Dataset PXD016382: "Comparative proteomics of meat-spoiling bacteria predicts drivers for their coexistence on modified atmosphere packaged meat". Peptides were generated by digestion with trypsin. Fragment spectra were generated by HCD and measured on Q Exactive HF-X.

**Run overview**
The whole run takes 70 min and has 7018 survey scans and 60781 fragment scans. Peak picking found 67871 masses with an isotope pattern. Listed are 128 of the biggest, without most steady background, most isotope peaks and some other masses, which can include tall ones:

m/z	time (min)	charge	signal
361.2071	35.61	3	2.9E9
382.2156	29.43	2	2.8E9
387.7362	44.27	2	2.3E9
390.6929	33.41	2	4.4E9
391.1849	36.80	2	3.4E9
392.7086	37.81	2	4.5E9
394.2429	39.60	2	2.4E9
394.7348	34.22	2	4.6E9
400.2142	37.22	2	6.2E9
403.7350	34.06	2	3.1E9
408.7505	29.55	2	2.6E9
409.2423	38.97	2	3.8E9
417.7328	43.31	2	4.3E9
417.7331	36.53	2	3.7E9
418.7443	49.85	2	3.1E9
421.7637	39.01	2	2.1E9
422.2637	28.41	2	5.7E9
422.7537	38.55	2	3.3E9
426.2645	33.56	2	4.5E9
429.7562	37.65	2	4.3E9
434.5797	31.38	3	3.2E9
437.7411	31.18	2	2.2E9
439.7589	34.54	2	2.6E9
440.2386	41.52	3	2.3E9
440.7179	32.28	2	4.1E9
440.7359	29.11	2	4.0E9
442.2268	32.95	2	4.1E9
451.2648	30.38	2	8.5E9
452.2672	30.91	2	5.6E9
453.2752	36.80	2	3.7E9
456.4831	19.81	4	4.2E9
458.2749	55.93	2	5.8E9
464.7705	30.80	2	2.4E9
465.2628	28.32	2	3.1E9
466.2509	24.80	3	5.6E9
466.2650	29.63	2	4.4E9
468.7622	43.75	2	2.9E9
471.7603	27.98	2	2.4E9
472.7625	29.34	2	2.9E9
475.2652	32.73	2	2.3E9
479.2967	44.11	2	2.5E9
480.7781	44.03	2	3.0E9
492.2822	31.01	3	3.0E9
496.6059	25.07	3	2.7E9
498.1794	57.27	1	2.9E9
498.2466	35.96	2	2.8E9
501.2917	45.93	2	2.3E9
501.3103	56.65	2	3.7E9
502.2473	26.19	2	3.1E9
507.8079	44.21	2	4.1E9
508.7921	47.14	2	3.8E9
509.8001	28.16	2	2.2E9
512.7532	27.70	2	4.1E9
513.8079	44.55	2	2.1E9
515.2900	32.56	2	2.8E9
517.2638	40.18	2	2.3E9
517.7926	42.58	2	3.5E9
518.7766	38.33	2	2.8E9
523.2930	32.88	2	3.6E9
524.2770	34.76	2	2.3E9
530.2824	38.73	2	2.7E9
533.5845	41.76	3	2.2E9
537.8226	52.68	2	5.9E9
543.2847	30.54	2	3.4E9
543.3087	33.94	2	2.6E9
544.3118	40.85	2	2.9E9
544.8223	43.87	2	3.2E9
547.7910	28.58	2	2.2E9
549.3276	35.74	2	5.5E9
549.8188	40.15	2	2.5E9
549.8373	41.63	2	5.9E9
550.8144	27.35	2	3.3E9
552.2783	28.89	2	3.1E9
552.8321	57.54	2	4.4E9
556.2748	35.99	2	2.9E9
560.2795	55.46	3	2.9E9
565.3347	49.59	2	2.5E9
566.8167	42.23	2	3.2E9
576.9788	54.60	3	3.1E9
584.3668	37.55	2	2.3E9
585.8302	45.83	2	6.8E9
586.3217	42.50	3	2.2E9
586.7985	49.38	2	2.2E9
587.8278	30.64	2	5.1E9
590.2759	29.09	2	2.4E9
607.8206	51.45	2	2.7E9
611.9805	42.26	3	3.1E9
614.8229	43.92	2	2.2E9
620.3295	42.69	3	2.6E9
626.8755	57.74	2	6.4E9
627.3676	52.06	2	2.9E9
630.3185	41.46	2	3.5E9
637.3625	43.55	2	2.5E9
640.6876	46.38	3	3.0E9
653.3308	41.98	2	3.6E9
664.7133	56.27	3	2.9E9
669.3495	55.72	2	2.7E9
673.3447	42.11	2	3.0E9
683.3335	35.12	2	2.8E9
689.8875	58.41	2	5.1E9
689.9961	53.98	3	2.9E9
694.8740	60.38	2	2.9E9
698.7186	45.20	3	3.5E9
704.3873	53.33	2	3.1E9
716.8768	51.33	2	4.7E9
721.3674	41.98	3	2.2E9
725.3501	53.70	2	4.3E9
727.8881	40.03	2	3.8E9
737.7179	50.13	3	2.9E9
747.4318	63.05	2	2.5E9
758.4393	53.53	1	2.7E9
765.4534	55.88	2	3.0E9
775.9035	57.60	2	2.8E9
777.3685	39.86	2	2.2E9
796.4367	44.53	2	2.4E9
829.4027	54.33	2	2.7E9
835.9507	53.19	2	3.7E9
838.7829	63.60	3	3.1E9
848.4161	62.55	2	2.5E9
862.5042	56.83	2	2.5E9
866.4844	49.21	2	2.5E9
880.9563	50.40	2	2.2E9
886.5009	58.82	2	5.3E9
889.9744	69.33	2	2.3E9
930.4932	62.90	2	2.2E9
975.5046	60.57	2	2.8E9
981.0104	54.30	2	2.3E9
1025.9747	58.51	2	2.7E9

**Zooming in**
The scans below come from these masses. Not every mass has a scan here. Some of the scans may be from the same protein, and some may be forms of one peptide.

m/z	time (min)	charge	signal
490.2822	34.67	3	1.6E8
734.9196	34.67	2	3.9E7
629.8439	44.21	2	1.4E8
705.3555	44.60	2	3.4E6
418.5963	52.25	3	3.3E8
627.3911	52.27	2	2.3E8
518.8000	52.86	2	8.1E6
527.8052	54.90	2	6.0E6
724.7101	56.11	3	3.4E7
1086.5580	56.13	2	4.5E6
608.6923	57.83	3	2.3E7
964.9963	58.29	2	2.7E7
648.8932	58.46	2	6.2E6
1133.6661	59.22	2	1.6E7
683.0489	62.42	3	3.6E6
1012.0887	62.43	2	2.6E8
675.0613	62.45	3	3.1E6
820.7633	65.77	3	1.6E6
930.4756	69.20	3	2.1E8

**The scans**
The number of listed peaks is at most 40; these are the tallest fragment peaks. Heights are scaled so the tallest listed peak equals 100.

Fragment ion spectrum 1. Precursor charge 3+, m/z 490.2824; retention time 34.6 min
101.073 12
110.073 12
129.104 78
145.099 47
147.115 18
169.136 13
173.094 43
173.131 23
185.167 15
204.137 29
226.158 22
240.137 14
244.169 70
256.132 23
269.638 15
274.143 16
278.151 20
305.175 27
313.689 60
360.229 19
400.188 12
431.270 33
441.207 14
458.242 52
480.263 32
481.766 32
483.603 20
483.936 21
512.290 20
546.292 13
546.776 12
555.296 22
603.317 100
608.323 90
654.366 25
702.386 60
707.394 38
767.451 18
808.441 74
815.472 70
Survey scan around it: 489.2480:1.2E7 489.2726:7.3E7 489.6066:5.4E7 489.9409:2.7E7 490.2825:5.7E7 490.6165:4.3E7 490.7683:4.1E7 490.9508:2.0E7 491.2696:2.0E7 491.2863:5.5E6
Matched peaks: y1-H2O 129.104 | y1 147.115 | y2 204.137 | b5-NH3²⁺ 269.638 | b5²⁺ 278.151 | y4 360.229 | y5 431.270 | b4 458.242 | y6 546.292 | b5 555.296 | y7 603.317 | b6 654.366 | y8 702.386 | b7 767.451 | y9 815.472
Best match: TKNNPVLVGDAGVGK (99%)
From: ATP-dependent Clp protease ATP-binding subunit (KII88_08540, A0AB35G192)
Another precursor seems to contribute: TATVQSAFR [z=2] - b2 173.094 | b3 274.143 | y4 480.263 | y5 608.323 | y6 707.394 | y7 808.441

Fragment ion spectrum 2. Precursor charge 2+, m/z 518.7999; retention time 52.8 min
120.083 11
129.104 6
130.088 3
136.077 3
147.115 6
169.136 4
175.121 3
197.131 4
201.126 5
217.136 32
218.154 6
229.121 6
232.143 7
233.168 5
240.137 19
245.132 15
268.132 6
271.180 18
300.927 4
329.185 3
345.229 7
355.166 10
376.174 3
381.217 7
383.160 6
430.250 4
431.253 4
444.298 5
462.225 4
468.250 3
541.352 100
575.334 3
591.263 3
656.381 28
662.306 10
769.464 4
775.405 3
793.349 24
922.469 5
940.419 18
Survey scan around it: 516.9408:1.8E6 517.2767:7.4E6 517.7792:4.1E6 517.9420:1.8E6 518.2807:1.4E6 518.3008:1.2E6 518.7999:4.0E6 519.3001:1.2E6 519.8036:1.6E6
Matched peaks: internal PV-CO 169.136 | y1 175.121 | internal PV 197.131 | internal LD-CO 201.126 | internal LD 229.121 | y2 232.143 | a3 240.137 | b3 268.132 | y5²⁺ 271.180 | y3 345.229 | b4 381.217 | y4 444.298 | y5 541.352 | y6 656.381 | y7 769.464
Best match: D[Dehydrated]GLLDPVIGR (85%)
From: ATP-dependent Clp protease ATP-binding subunit (KII88_08540, A0AB35G192)

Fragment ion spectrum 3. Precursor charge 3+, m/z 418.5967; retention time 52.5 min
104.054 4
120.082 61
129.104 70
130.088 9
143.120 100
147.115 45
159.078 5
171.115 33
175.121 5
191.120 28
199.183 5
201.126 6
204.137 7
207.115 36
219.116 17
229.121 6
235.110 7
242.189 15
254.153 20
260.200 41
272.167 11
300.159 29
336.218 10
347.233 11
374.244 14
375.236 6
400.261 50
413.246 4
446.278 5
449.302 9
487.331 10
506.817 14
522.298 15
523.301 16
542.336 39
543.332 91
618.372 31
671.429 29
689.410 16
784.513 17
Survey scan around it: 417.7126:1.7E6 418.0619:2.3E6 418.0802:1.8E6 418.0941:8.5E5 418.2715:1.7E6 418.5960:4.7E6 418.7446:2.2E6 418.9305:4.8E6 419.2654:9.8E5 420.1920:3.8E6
Matched peaks: a2 143.120 | b2 171.115 | y1 175.121 | y5²⁺ 272.167 | internal LAD 300.159 | y6²⁺ 336.218 | y3 375.236 | internal LADI 413.246 | y4 446.278 | y8²⁺ 449.302 | y9²⁺ 506.817 | y10²⁺ 542.336 | y5 543.332 | y6 671.429 | y7 784.513
Best match: GLADIIKPALSR (99%)
From: ATP-dependent Clp protease ATP-binding subunit (KII88_08540, A0AB35G192)
Another precursor seems to contribute: FAMIGLGK [z=2] - y1 147.115 | y2 204.137 | b2 219.116 | y4 374.244 | y5 487.331 | y6 618.372 | y7 689.410

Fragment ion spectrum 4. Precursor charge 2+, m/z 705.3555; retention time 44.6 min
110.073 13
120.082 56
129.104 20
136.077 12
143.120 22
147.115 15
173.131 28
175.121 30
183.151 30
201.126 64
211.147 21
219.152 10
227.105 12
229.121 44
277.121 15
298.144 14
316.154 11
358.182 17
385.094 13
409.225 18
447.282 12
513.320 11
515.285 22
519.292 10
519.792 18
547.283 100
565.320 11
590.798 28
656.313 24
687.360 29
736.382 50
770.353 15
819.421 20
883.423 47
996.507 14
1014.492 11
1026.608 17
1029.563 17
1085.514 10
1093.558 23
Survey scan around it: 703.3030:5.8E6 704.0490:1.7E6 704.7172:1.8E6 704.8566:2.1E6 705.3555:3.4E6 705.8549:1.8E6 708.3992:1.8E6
Matched peaks: Y immonium 136.077 | y1 175.121 | internal PL-CO 183.151 | a2 201.126 | internal PL 211.147 | b2 229.121 | b3-H2O 298.144 | b3 316.154 | internal PLM[Oxidation] 358.182 | y3 409.225 | y10-CH4SO²⁺ 515.285 | y10²⁺ 547.283 | y5 565.320 | y11²⁺ 590.798 | y7 736.382 | y8-CH4SO 819.421 | y8 883.423 | y9 996.507 | y10-CH4SO 1029.563 | y10 1093.558
Best match: DLSPLM[Oxidation]GNGVAYR as its M+1 isotope (90%)
From: Adenine phosphoribosyltransferase (apt, A0ABM9V232)

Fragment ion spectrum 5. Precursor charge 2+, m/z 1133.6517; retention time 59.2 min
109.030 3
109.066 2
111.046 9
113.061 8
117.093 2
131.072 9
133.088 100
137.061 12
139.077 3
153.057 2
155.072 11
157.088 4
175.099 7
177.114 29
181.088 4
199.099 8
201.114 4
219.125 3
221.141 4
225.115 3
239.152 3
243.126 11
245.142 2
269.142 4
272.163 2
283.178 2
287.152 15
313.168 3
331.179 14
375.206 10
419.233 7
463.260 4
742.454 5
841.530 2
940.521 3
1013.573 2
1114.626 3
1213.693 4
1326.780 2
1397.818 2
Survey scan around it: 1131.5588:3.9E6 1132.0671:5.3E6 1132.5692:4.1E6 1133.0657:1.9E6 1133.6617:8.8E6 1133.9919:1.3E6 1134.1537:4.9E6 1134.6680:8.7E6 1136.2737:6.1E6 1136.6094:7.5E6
Matched peaks: b3 272.163 | y7 742.454 | y8 841.530 | b10 940.521 | y10 1013.573 | y11 1114.626 | y12 1213.693 | y13 1326.780 | y14 1397.818
Best match: TAVVEGLAQAIVTGDVPAAIKDK (90%)
From: ATP-dependent Clp protease ATP-binding subunit (KII88_08540, A0AB35G192)

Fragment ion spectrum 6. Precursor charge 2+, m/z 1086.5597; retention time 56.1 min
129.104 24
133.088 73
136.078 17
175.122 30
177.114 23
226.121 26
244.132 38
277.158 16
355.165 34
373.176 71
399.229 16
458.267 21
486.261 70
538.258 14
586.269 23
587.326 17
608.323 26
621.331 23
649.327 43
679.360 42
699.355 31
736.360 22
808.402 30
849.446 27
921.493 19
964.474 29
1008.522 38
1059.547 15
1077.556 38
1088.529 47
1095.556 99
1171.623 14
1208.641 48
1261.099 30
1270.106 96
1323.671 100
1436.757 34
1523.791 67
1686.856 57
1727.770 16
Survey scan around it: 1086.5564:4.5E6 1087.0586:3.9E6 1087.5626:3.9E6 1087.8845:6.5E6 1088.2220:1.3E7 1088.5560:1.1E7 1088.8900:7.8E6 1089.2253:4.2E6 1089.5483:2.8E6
Matched peaks: Y immonium 136.078 | y1 175.122 | b2-H2O 226.121 | b2 244.132 | internal IY 277.158 | b3-H2O 355.165 | b3 373.176 | a4 458.267 | b4 486.261 | y5 608.323 | a5 621.331 | b5 649.327 | y6 679.360 | b6 736.360 | y7 808.402 | b7 849.446 | y8 921.493 | b8 964.474 | y9 1008.522 | b9-H2O 1059.547 | b9 1077.556 | y10 1095.556 | y11 1208.641 | y12 1323.671 | y13 1436.757 | y14 1523.791 | y15 1686.856
Best match: DKEIYSIDISSLEAGTQFR (99%)
From: ATP-dependent Clp protease ATP-binding subunit (KII88_08540, A0AB35G192)

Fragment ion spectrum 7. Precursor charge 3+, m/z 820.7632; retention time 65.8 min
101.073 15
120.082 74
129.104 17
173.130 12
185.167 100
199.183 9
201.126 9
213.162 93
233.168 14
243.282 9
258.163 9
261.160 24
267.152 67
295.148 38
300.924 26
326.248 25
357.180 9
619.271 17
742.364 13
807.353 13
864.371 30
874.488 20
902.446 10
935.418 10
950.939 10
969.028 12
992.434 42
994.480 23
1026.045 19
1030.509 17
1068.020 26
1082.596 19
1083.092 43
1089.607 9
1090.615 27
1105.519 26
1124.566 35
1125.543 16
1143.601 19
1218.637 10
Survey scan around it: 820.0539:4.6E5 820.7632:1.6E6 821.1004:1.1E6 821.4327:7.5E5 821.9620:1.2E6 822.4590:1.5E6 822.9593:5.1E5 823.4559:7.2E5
Matched peaks: Q immonium 101.073 | F immonium 120.082 | y1-H2O 129.104 | a2 185.167 | b2 213.162 | y3 261.160 | internal FF-CO 267.152 | internal FF 295.148 | b3 326.248 | y7 619.271 | y16²⁺ 742.364 | y9 807.353 | y10 864.371 | y11 935.418 | y12 992.434 | y20²⁺ 994.480 | y21²⁺ 1068.020 | y13 1105.519 | y22²⁺ 1124.566
Best match: VILFFDEIHQILGAGSTGGEDGGK (90%)
From: ATP-dependent Clp protease ATP-binding subunit (KII88_08540, A0AB35G192)

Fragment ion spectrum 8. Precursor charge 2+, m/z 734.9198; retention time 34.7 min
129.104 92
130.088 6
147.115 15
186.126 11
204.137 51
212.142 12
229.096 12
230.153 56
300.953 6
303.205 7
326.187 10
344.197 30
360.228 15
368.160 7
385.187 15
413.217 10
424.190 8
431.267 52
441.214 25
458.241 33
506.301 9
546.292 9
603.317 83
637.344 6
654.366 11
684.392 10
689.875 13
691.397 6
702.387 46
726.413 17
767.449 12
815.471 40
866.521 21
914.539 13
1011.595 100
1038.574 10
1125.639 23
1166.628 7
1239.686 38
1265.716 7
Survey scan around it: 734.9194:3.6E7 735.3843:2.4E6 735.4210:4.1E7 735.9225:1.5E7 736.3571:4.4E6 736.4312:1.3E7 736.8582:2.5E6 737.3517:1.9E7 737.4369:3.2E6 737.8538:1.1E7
Same neutral mass as scan 1, in a different charge state and at about the same time. Shared peaks include scan 1's y1, y2, y4, y5, y6, y7, y8 and y9.
Matched peaks: y1-H2O 129.104 | y1-NH3 130.088 | y1 147.115 | y2-H2O 186.126 | y2 204.137 | b2-H2O 212.142 | internal NN 229.096 | b2 230.153 | y3 303.205 | b3-H2O 326.187 | b3 344.197 | y4 360.228 | y5 431.267 | b4-NH3 441.214 | b4 458.241 | y11²⁺ 506.301 | y6 546.292 | y7 603.317 | b6-NH3 637.344 | b6 654.366 | y14²⁺ 684.392 | y8 702.387 | b7 767.449 | y9 815.471 | b8 866.521 | y10 914.539 | y11 1011.595 | b10 1038.574 | y12 1125.639 | b12 1166.628 | y13 1239.686
Best match: TKNNPVLVGDAGVGK (99%)
From: ATP-dependent Clp protease ATP-binding subunit (KII88_08540, A0AB35G192)

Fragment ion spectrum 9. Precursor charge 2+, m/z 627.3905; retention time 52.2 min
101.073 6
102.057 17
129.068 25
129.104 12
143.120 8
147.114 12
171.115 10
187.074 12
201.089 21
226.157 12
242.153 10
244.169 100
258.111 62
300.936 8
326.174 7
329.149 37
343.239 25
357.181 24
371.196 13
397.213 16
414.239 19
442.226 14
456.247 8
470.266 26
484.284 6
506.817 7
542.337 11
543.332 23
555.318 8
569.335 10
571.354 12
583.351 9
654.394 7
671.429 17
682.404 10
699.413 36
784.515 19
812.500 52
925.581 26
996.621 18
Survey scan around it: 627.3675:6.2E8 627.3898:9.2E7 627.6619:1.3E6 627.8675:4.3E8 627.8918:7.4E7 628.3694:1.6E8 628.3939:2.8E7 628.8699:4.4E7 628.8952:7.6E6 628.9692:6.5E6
Same neutral mass as scan 3, in a different charge state and at about the same time. The peaks in common include scan 3's b2, y5, y6, y7, y9²⁺ and y10²⁺.
Matched peaks: a2 143.120 | b2 171.115 | b3 242.153 | b4 357.181 | b5 470.266 | y9²⁺ 506.817 | y10²⁺ 542.337 | y5 543.332 | b6 583.351 | y6 671.429 | y7 784.515
Best match: GLADIIKPALSR (99%)
From: ATP-dependent Clp protease ATP-binding subunit (KII88_08540, A0AB35G192)
Another precursor seems to contribute: AGEALLQEVVPK [z=2] - b2 129.068 | y1 147.114 | y2 244.169 | b3 258.111 | b4 329.149 | y3 343.239 | b6 555.318 | y5 571.354 | y6 699.413 | y7 812.500 | y8 925.581 | y9 996.621

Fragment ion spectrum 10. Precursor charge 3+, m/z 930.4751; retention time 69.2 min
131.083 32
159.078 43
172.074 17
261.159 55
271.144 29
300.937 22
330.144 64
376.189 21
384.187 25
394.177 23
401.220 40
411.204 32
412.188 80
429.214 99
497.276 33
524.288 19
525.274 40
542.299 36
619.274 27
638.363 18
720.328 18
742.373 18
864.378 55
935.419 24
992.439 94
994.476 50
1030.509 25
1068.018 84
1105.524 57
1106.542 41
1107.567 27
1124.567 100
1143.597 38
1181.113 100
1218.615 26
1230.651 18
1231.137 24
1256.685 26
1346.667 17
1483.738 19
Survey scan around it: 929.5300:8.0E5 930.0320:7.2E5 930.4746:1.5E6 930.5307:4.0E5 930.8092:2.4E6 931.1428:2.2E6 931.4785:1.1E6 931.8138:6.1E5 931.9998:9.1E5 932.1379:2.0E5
Against scan 7, this peptide measures about 329.14 Da heavier. Shared peaks include that scan's y10, y11, y12, y13, y16²⁺, y20²⁺, y21²⁺ and y22²⁺. Shifted by that mass: that scan's b2 to 542.299 (b6 here).
Matched peaks: y3²⁺ 131.083 | b2 159.078 | internal GN 172.074 | y3 261.159 | internal GNV 271.144 | b4 330.144 | y4 376.189 | a5 401.220 | b5-H2O 411.204 | b5-NH3 412.188 | b5 429.214 | b6-H2O 524.288 | b6-NH3 525.274 | b6 542.299 | y7 619.274 | b7-NH3 638.363 | y8 720.328 | y16²⁺ 742.373 | y10 864.378 | y11 935.419 | y12 992.439 | y20²⁺ 994.476 | y21²⁺ 1068.018 | y13 1105.524 | y22²⁺ 1124.567 | y23²⁺ 1181.113 | y14 1218.615 | y24²⁺ 1230.651 | y15 1346.667 | y16 1483.738
Best match: SAGNVILFFDEIHQILGAGSTGGEDGGK (99%)
From: ATP-dependent Clp protease ATP-binding subunit (KII88_08540, A0AB35G192)

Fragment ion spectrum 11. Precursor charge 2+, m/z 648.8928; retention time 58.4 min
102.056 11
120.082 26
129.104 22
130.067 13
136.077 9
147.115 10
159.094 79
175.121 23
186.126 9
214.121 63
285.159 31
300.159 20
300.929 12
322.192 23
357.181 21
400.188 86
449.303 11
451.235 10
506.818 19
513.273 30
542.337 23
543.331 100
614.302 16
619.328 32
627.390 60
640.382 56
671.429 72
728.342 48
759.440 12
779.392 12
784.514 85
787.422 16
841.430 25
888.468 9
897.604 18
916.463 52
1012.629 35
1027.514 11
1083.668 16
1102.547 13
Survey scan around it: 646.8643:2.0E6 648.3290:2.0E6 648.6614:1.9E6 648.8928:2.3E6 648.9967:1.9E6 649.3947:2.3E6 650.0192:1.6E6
Relative to scan 3, the neutral mass is about 43.00 Da heavier. The peaks in common include scan 3's y1, y5, y6, y7, y8²⁺, y9²⁺ and y10²⁺. Shifted by that mass: that scan's b2 to 214.121.
Matched peaks: y1 175.121 | a2 186.126 | b2 214.121 | b3 285.159 | internal LAD 300.159 | b4 400.188 | y8²⁺ 449.303 | y9²⁺ 506.818 | b5 513.273 | y10²⁺ 542.337 | y5 543.331 | parent-NH3²⁺ 640.382 | y6 671.429 | y7 784.514 | y8 897.604 | y9 1012.629 | y10 1083.668
Best match: [Carbamyl]-GLADIIKPALSR (80%)
From: ATP-dependent Clp protease ATP-binding subunit (KII88_08540, A0AB35G192), if the peptide is right

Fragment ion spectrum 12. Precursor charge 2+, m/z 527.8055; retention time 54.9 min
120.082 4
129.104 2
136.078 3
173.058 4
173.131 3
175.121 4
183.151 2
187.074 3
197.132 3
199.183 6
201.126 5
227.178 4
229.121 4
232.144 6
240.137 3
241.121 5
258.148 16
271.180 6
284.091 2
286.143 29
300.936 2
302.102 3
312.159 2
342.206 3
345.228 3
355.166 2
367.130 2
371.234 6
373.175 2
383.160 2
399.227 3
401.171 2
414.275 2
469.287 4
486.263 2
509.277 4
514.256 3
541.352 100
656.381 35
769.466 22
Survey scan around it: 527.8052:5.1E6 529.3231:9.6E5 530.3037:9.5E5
Compared with scan 2, this peptide measures about 18.01 Da heavier. Recurring here: scan 2's y1, y2, y3, y5, y5²⁺, y6 and y7. Shifted by that mass: scan 2's b3 to 286.143, b4 to 399.227.
Matched peaks: b2 173.058 | y1 175.121 | internal PV 197.132 | internal LL-CO 199.183 | internal LD-CO 201.126 | internal LL 227.178 | internal LD 229.121 | y2 232.144 | a3 258.148 | y5²⁺ 271.180 | b3 286.143 | internal DPV 312.159 | internal LLD 342.206 | y3 345.228 | a4 371.234 | b4 399.227 | a5 486.263 | b5 514.256 | y5 541.352 | y6 656.381 | y7 769.466
Best match: DGLLDPVIGR (99%)
From: ATP-dependent Clp protease ATP-binding subunit (KII88_08540, A0AB35G192)

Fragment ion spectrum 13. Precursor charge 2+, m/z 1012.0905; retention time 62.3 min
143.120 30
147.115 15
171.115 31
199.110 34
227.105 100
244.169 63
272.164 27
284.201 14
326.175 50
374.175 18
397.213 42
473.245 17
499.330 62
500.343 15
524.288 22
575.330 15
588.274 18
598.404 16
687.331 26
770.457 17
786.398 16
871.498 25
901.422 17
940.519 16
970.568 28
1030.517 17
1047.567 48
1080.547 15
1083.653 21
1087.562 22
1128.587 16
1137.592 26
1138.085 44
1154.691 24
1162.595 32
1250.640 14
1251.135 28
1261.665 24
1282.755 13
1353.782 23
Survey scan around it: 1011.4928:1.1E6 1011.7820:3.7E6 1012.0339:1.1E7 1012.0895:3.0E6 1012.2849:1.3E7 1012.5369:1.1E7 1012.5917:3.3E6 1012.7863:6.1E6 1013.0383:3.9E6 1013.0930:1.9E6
Against scan 5, this peptide measures about 243.12 Da lighter. Shared peaks include that scan's b3 and b10. Moved by the same mass: scan 5's y7 to 499.330 (y5 here), y8 to 598.404 (y6 here), y11 to 871.498 (y9 here), y12 to 970.568 (y10 here), y13 to 1083.653 (y11 here).
Matched peaks: y1 147.115 | a3 244.169 | b3 272.164 | internal AIV 284.201 | y5 499.330 | y6 598.404 | y9 871.498 | b10 940.519 | y10 970.568 | y11 1083.653 | y12 1154.691 | y13 1282.755 | y14 1353.782
Best match: TAVVEGLAQAIVTGDVPAAIK (99%)
From: ATP-dependent Clp protease ATP-binding subunit (KII88_08540, A0AB35G192)

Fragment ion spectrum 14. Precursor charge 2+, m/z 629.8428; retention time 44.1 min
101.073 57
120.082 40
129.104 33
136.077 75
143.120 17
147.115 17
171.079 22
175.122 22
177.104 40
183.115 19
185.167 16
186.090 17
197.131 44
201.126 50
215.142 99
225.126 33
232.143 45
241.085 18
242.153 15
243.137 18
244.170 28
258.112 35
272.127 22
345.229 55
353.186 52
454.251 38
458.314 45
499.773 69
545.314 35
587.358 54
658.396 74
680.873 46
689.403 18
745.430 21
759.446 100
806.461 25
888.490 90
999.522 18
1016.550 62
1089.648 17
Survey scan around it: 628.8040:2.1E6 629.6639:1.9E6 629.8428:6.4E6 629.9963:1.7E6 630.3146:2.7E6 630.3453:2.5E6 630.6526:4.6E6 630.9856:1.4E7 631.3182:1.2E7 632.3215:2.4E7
Matched peaks: Q immonium 101.073 | y1 175.122 | a2 215.142 | b2-H2O 225.126 | y2 232.143 | internal IQ 242.153 | b2 243.137 | internal QE 258.112 | y3 345.229 | b3-H2O 353.186 | y4 458.314 | y9-H2O²⁺ 499.773 | y5 587.358 | y6 658.396 | y7 759.446 | y8 888.490 | y9-NH3 999.522 | y9 1016.550
Best match: EIQETAEILGR (99%)
From: ATP-dependent Clp protease ATP-binding subunit (KII88_08540, A0AB35G192)

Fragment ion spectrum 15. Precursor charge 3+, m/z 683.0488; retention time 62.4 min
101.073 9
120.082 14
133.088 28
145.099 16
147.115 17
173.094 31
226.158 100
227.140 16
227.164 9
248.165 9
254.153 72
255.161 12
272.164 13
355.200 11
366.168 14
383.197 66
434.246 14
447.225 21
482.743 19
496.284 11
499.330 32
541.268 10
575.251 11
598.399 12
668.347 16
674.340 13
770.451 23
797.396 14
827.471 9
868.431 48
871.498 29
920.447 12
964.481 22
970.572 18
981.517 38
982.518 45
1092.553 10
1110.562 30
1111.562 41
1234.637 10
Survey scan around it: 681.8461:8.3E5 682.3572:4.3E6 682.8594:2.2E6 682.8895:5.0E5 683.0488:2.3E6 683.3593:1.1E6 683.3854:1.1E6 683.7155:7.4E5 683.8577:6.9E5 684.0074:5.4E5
Matched peaks: Q immonium 101.073 | a2 145.099 | y1 147.115 | b2 173.094 | b3-H2O 254.153 | b3 272.164 | internal DVPA 383.197 | y5 499.330 | y6 598.399 | y8 770.451 | y9 871.498 | b10 964.481 | y10 970.572
Best match: TAVVEGLAQAIVTGDVPAAIK with an aluminium ion in place of three protons (+23.958 Da) (unlocalised) (40%)
From: ATP-dependent Clp protease ATP-binding subunit (KII88_08540, A0AB35G192), if the peptide is right

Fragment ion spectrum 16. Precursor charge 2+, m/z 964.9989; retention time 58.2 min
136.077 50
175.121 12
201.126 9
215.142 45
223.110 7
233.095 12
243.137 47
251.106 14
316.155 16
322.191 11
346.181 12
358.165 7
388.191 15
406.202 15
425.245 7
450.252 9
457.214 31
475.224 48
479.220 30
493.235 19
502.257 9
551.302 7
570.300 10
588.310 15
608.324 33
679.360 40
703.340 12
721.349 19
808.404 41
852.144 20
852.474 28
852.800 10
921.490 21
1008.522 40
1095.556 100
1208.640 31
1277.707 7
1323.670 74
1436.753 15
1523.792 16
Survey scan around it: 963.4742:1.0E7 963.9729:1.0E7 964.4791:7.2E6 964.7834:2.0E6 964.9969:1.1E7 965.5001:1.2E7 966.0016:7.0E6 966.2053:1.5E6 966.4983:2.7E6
Compared with scan 6, this peptide measures about 243.12 Da lighter. The peaks in common include that scan's y7, y8, y9, y10, y11, y12, y13 and y14. Shifted by that mass: scan 6's b4 to 243.137 (b2 here), b5 to 406.202 (b3 here), b6 to 493.235 (b4 here), b8 to 721.349 (b6 here).
Matched peaks: Y immonium 136.077 | y1 175.121 | internal SI 201.126 | a2 215.142 | internal YS-CO 223.110 | internal YS-H2O 233.095 | b2 243.137 | internal YS 251.106 | internal SID 316.155 | y2 322.191 | b3-H2O 388.191 | b3 406.202 | y3 450.252 | b4-H2O 475.224 | internal YSID 479.220 | b4 493.235 | y4 551.302 | b5-H2O 588.310 | y5 608.324 | y6 679.360 | b6-H2O 703.340 | b6 721.349 | y7 808.404 | y8 921.490 | y9 1008.522 | y10 1095.556 | y11 1208.640 | y12 1323.670 | y13 1436.753 | y14 1523.792
Best match: EIYSIDISSLEAGTQFR (99%)
From: ATP-dependent Clp protease ATP-binding subunit (KII88_08540, A0AB35G192)

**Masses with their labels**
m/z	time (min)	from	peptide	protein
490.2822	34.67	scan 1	TKNNPVLVGDAGVGK	ATP-dependent Clp protease ATP-binding subunit (A0AB35G192)
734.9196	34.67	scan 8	TKNNPVLVGDAGVGK	ATP-dependent Clp protease ATP-binding subunit (A0AB35G192)
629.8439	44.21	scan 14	EIQETAEILGR	ATP-dependent Clp protease ATP-binding subunit (A0AB35G192)
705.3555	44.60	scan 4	DLSPLM[Oxidation]GNGVAYR as its M+1 isotope	apt
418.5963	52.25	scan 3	GLADIIKPALSR	ATP-dependent Clp protease ATP-binding subunit (A0AB35G192)
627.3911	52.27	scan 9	GLADIIKPALSR	ATP-dependent Clp protease ATP-binding subunit (A0AB35G192)
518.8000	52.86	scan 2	D[Dehydrated]GLLDPVIGR	ATP-dependent Clp protease ATP-binding subunit (A0AB35G192)
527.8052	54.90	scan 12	DGLLDPVIGR	ATP-dependent Clp protease ATP-binding subunit (A0AB35G192)
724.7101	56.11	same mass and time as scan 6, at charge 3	DKEIYSIDISSLEAGTQFR	ATP-dependent Clp protease ATP-binding subunit (A0AB35G192)
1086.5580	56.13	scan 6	DKEIYSIDISSLEAGTQFR	ATP-dependent Clp protease ATP-binding subunit (A0AB35G192)
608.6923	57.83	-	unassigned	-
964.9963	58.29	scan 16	EIYSIDISSLEAGTQFR	ATP-dependent Clp protease ATP-binding subunit (A0AB35G192)
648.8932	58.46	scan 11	[Carbamyl]-GLADIIKPALSR (uncertain)	ATP-dependent Clp protease ATP-binding subunit (A0AB35G192), if the peptide is right
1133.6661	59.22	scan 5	TAVVEGLAQAIVTGDVPAAIKDK	ATP-dependent Clp protease ATP-binding subunit (A0AB35G192)
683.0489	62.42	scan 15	TAVVEGLAQAIVTGDVPAAIK + an aluminium ion in place of three protons (+23.958 Da) (site open) (only a guess)	ATP-dependent Clp protease ATP-binding subunit (A0AB35G192), if the peptide is right
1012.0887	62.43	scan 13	TAVVEGLAQAIVTGDVPAAIK	ATP-dependent Clp protease ATP-binding subunit (A0AB35G192)
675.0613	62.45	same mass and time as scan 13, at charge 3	TAVVEGLAQAIVTGDVPAAIK	ATP-dependent Clp protease ATP-binding subunit (A0AB35G192)
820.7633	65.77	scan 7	VILFFDEIHQILGAGSTGGEDGGK	ATP-dependent Clp protease ATP-binding subunit (A0AB35G192)
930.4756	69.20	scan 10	SAGNVILFFDEIHQILGAGSTGGEDGGK	ATP-dependent Clp protease ATP-binding subunit (A0AB35G192)

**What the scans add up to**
- Scans 1, 2, 3, 5, 6, 7, 8, 9, 10, 12, 13, 14 and 16: 10 peptides of ATP-dependent Clp protease ATP-binding subunit (KII88_08540, A0AB35G192). These scans cover residues 100-109, 112-122, 124-178 and 194-233 of its 707 residues. Scans 11 and 15 may belong here too.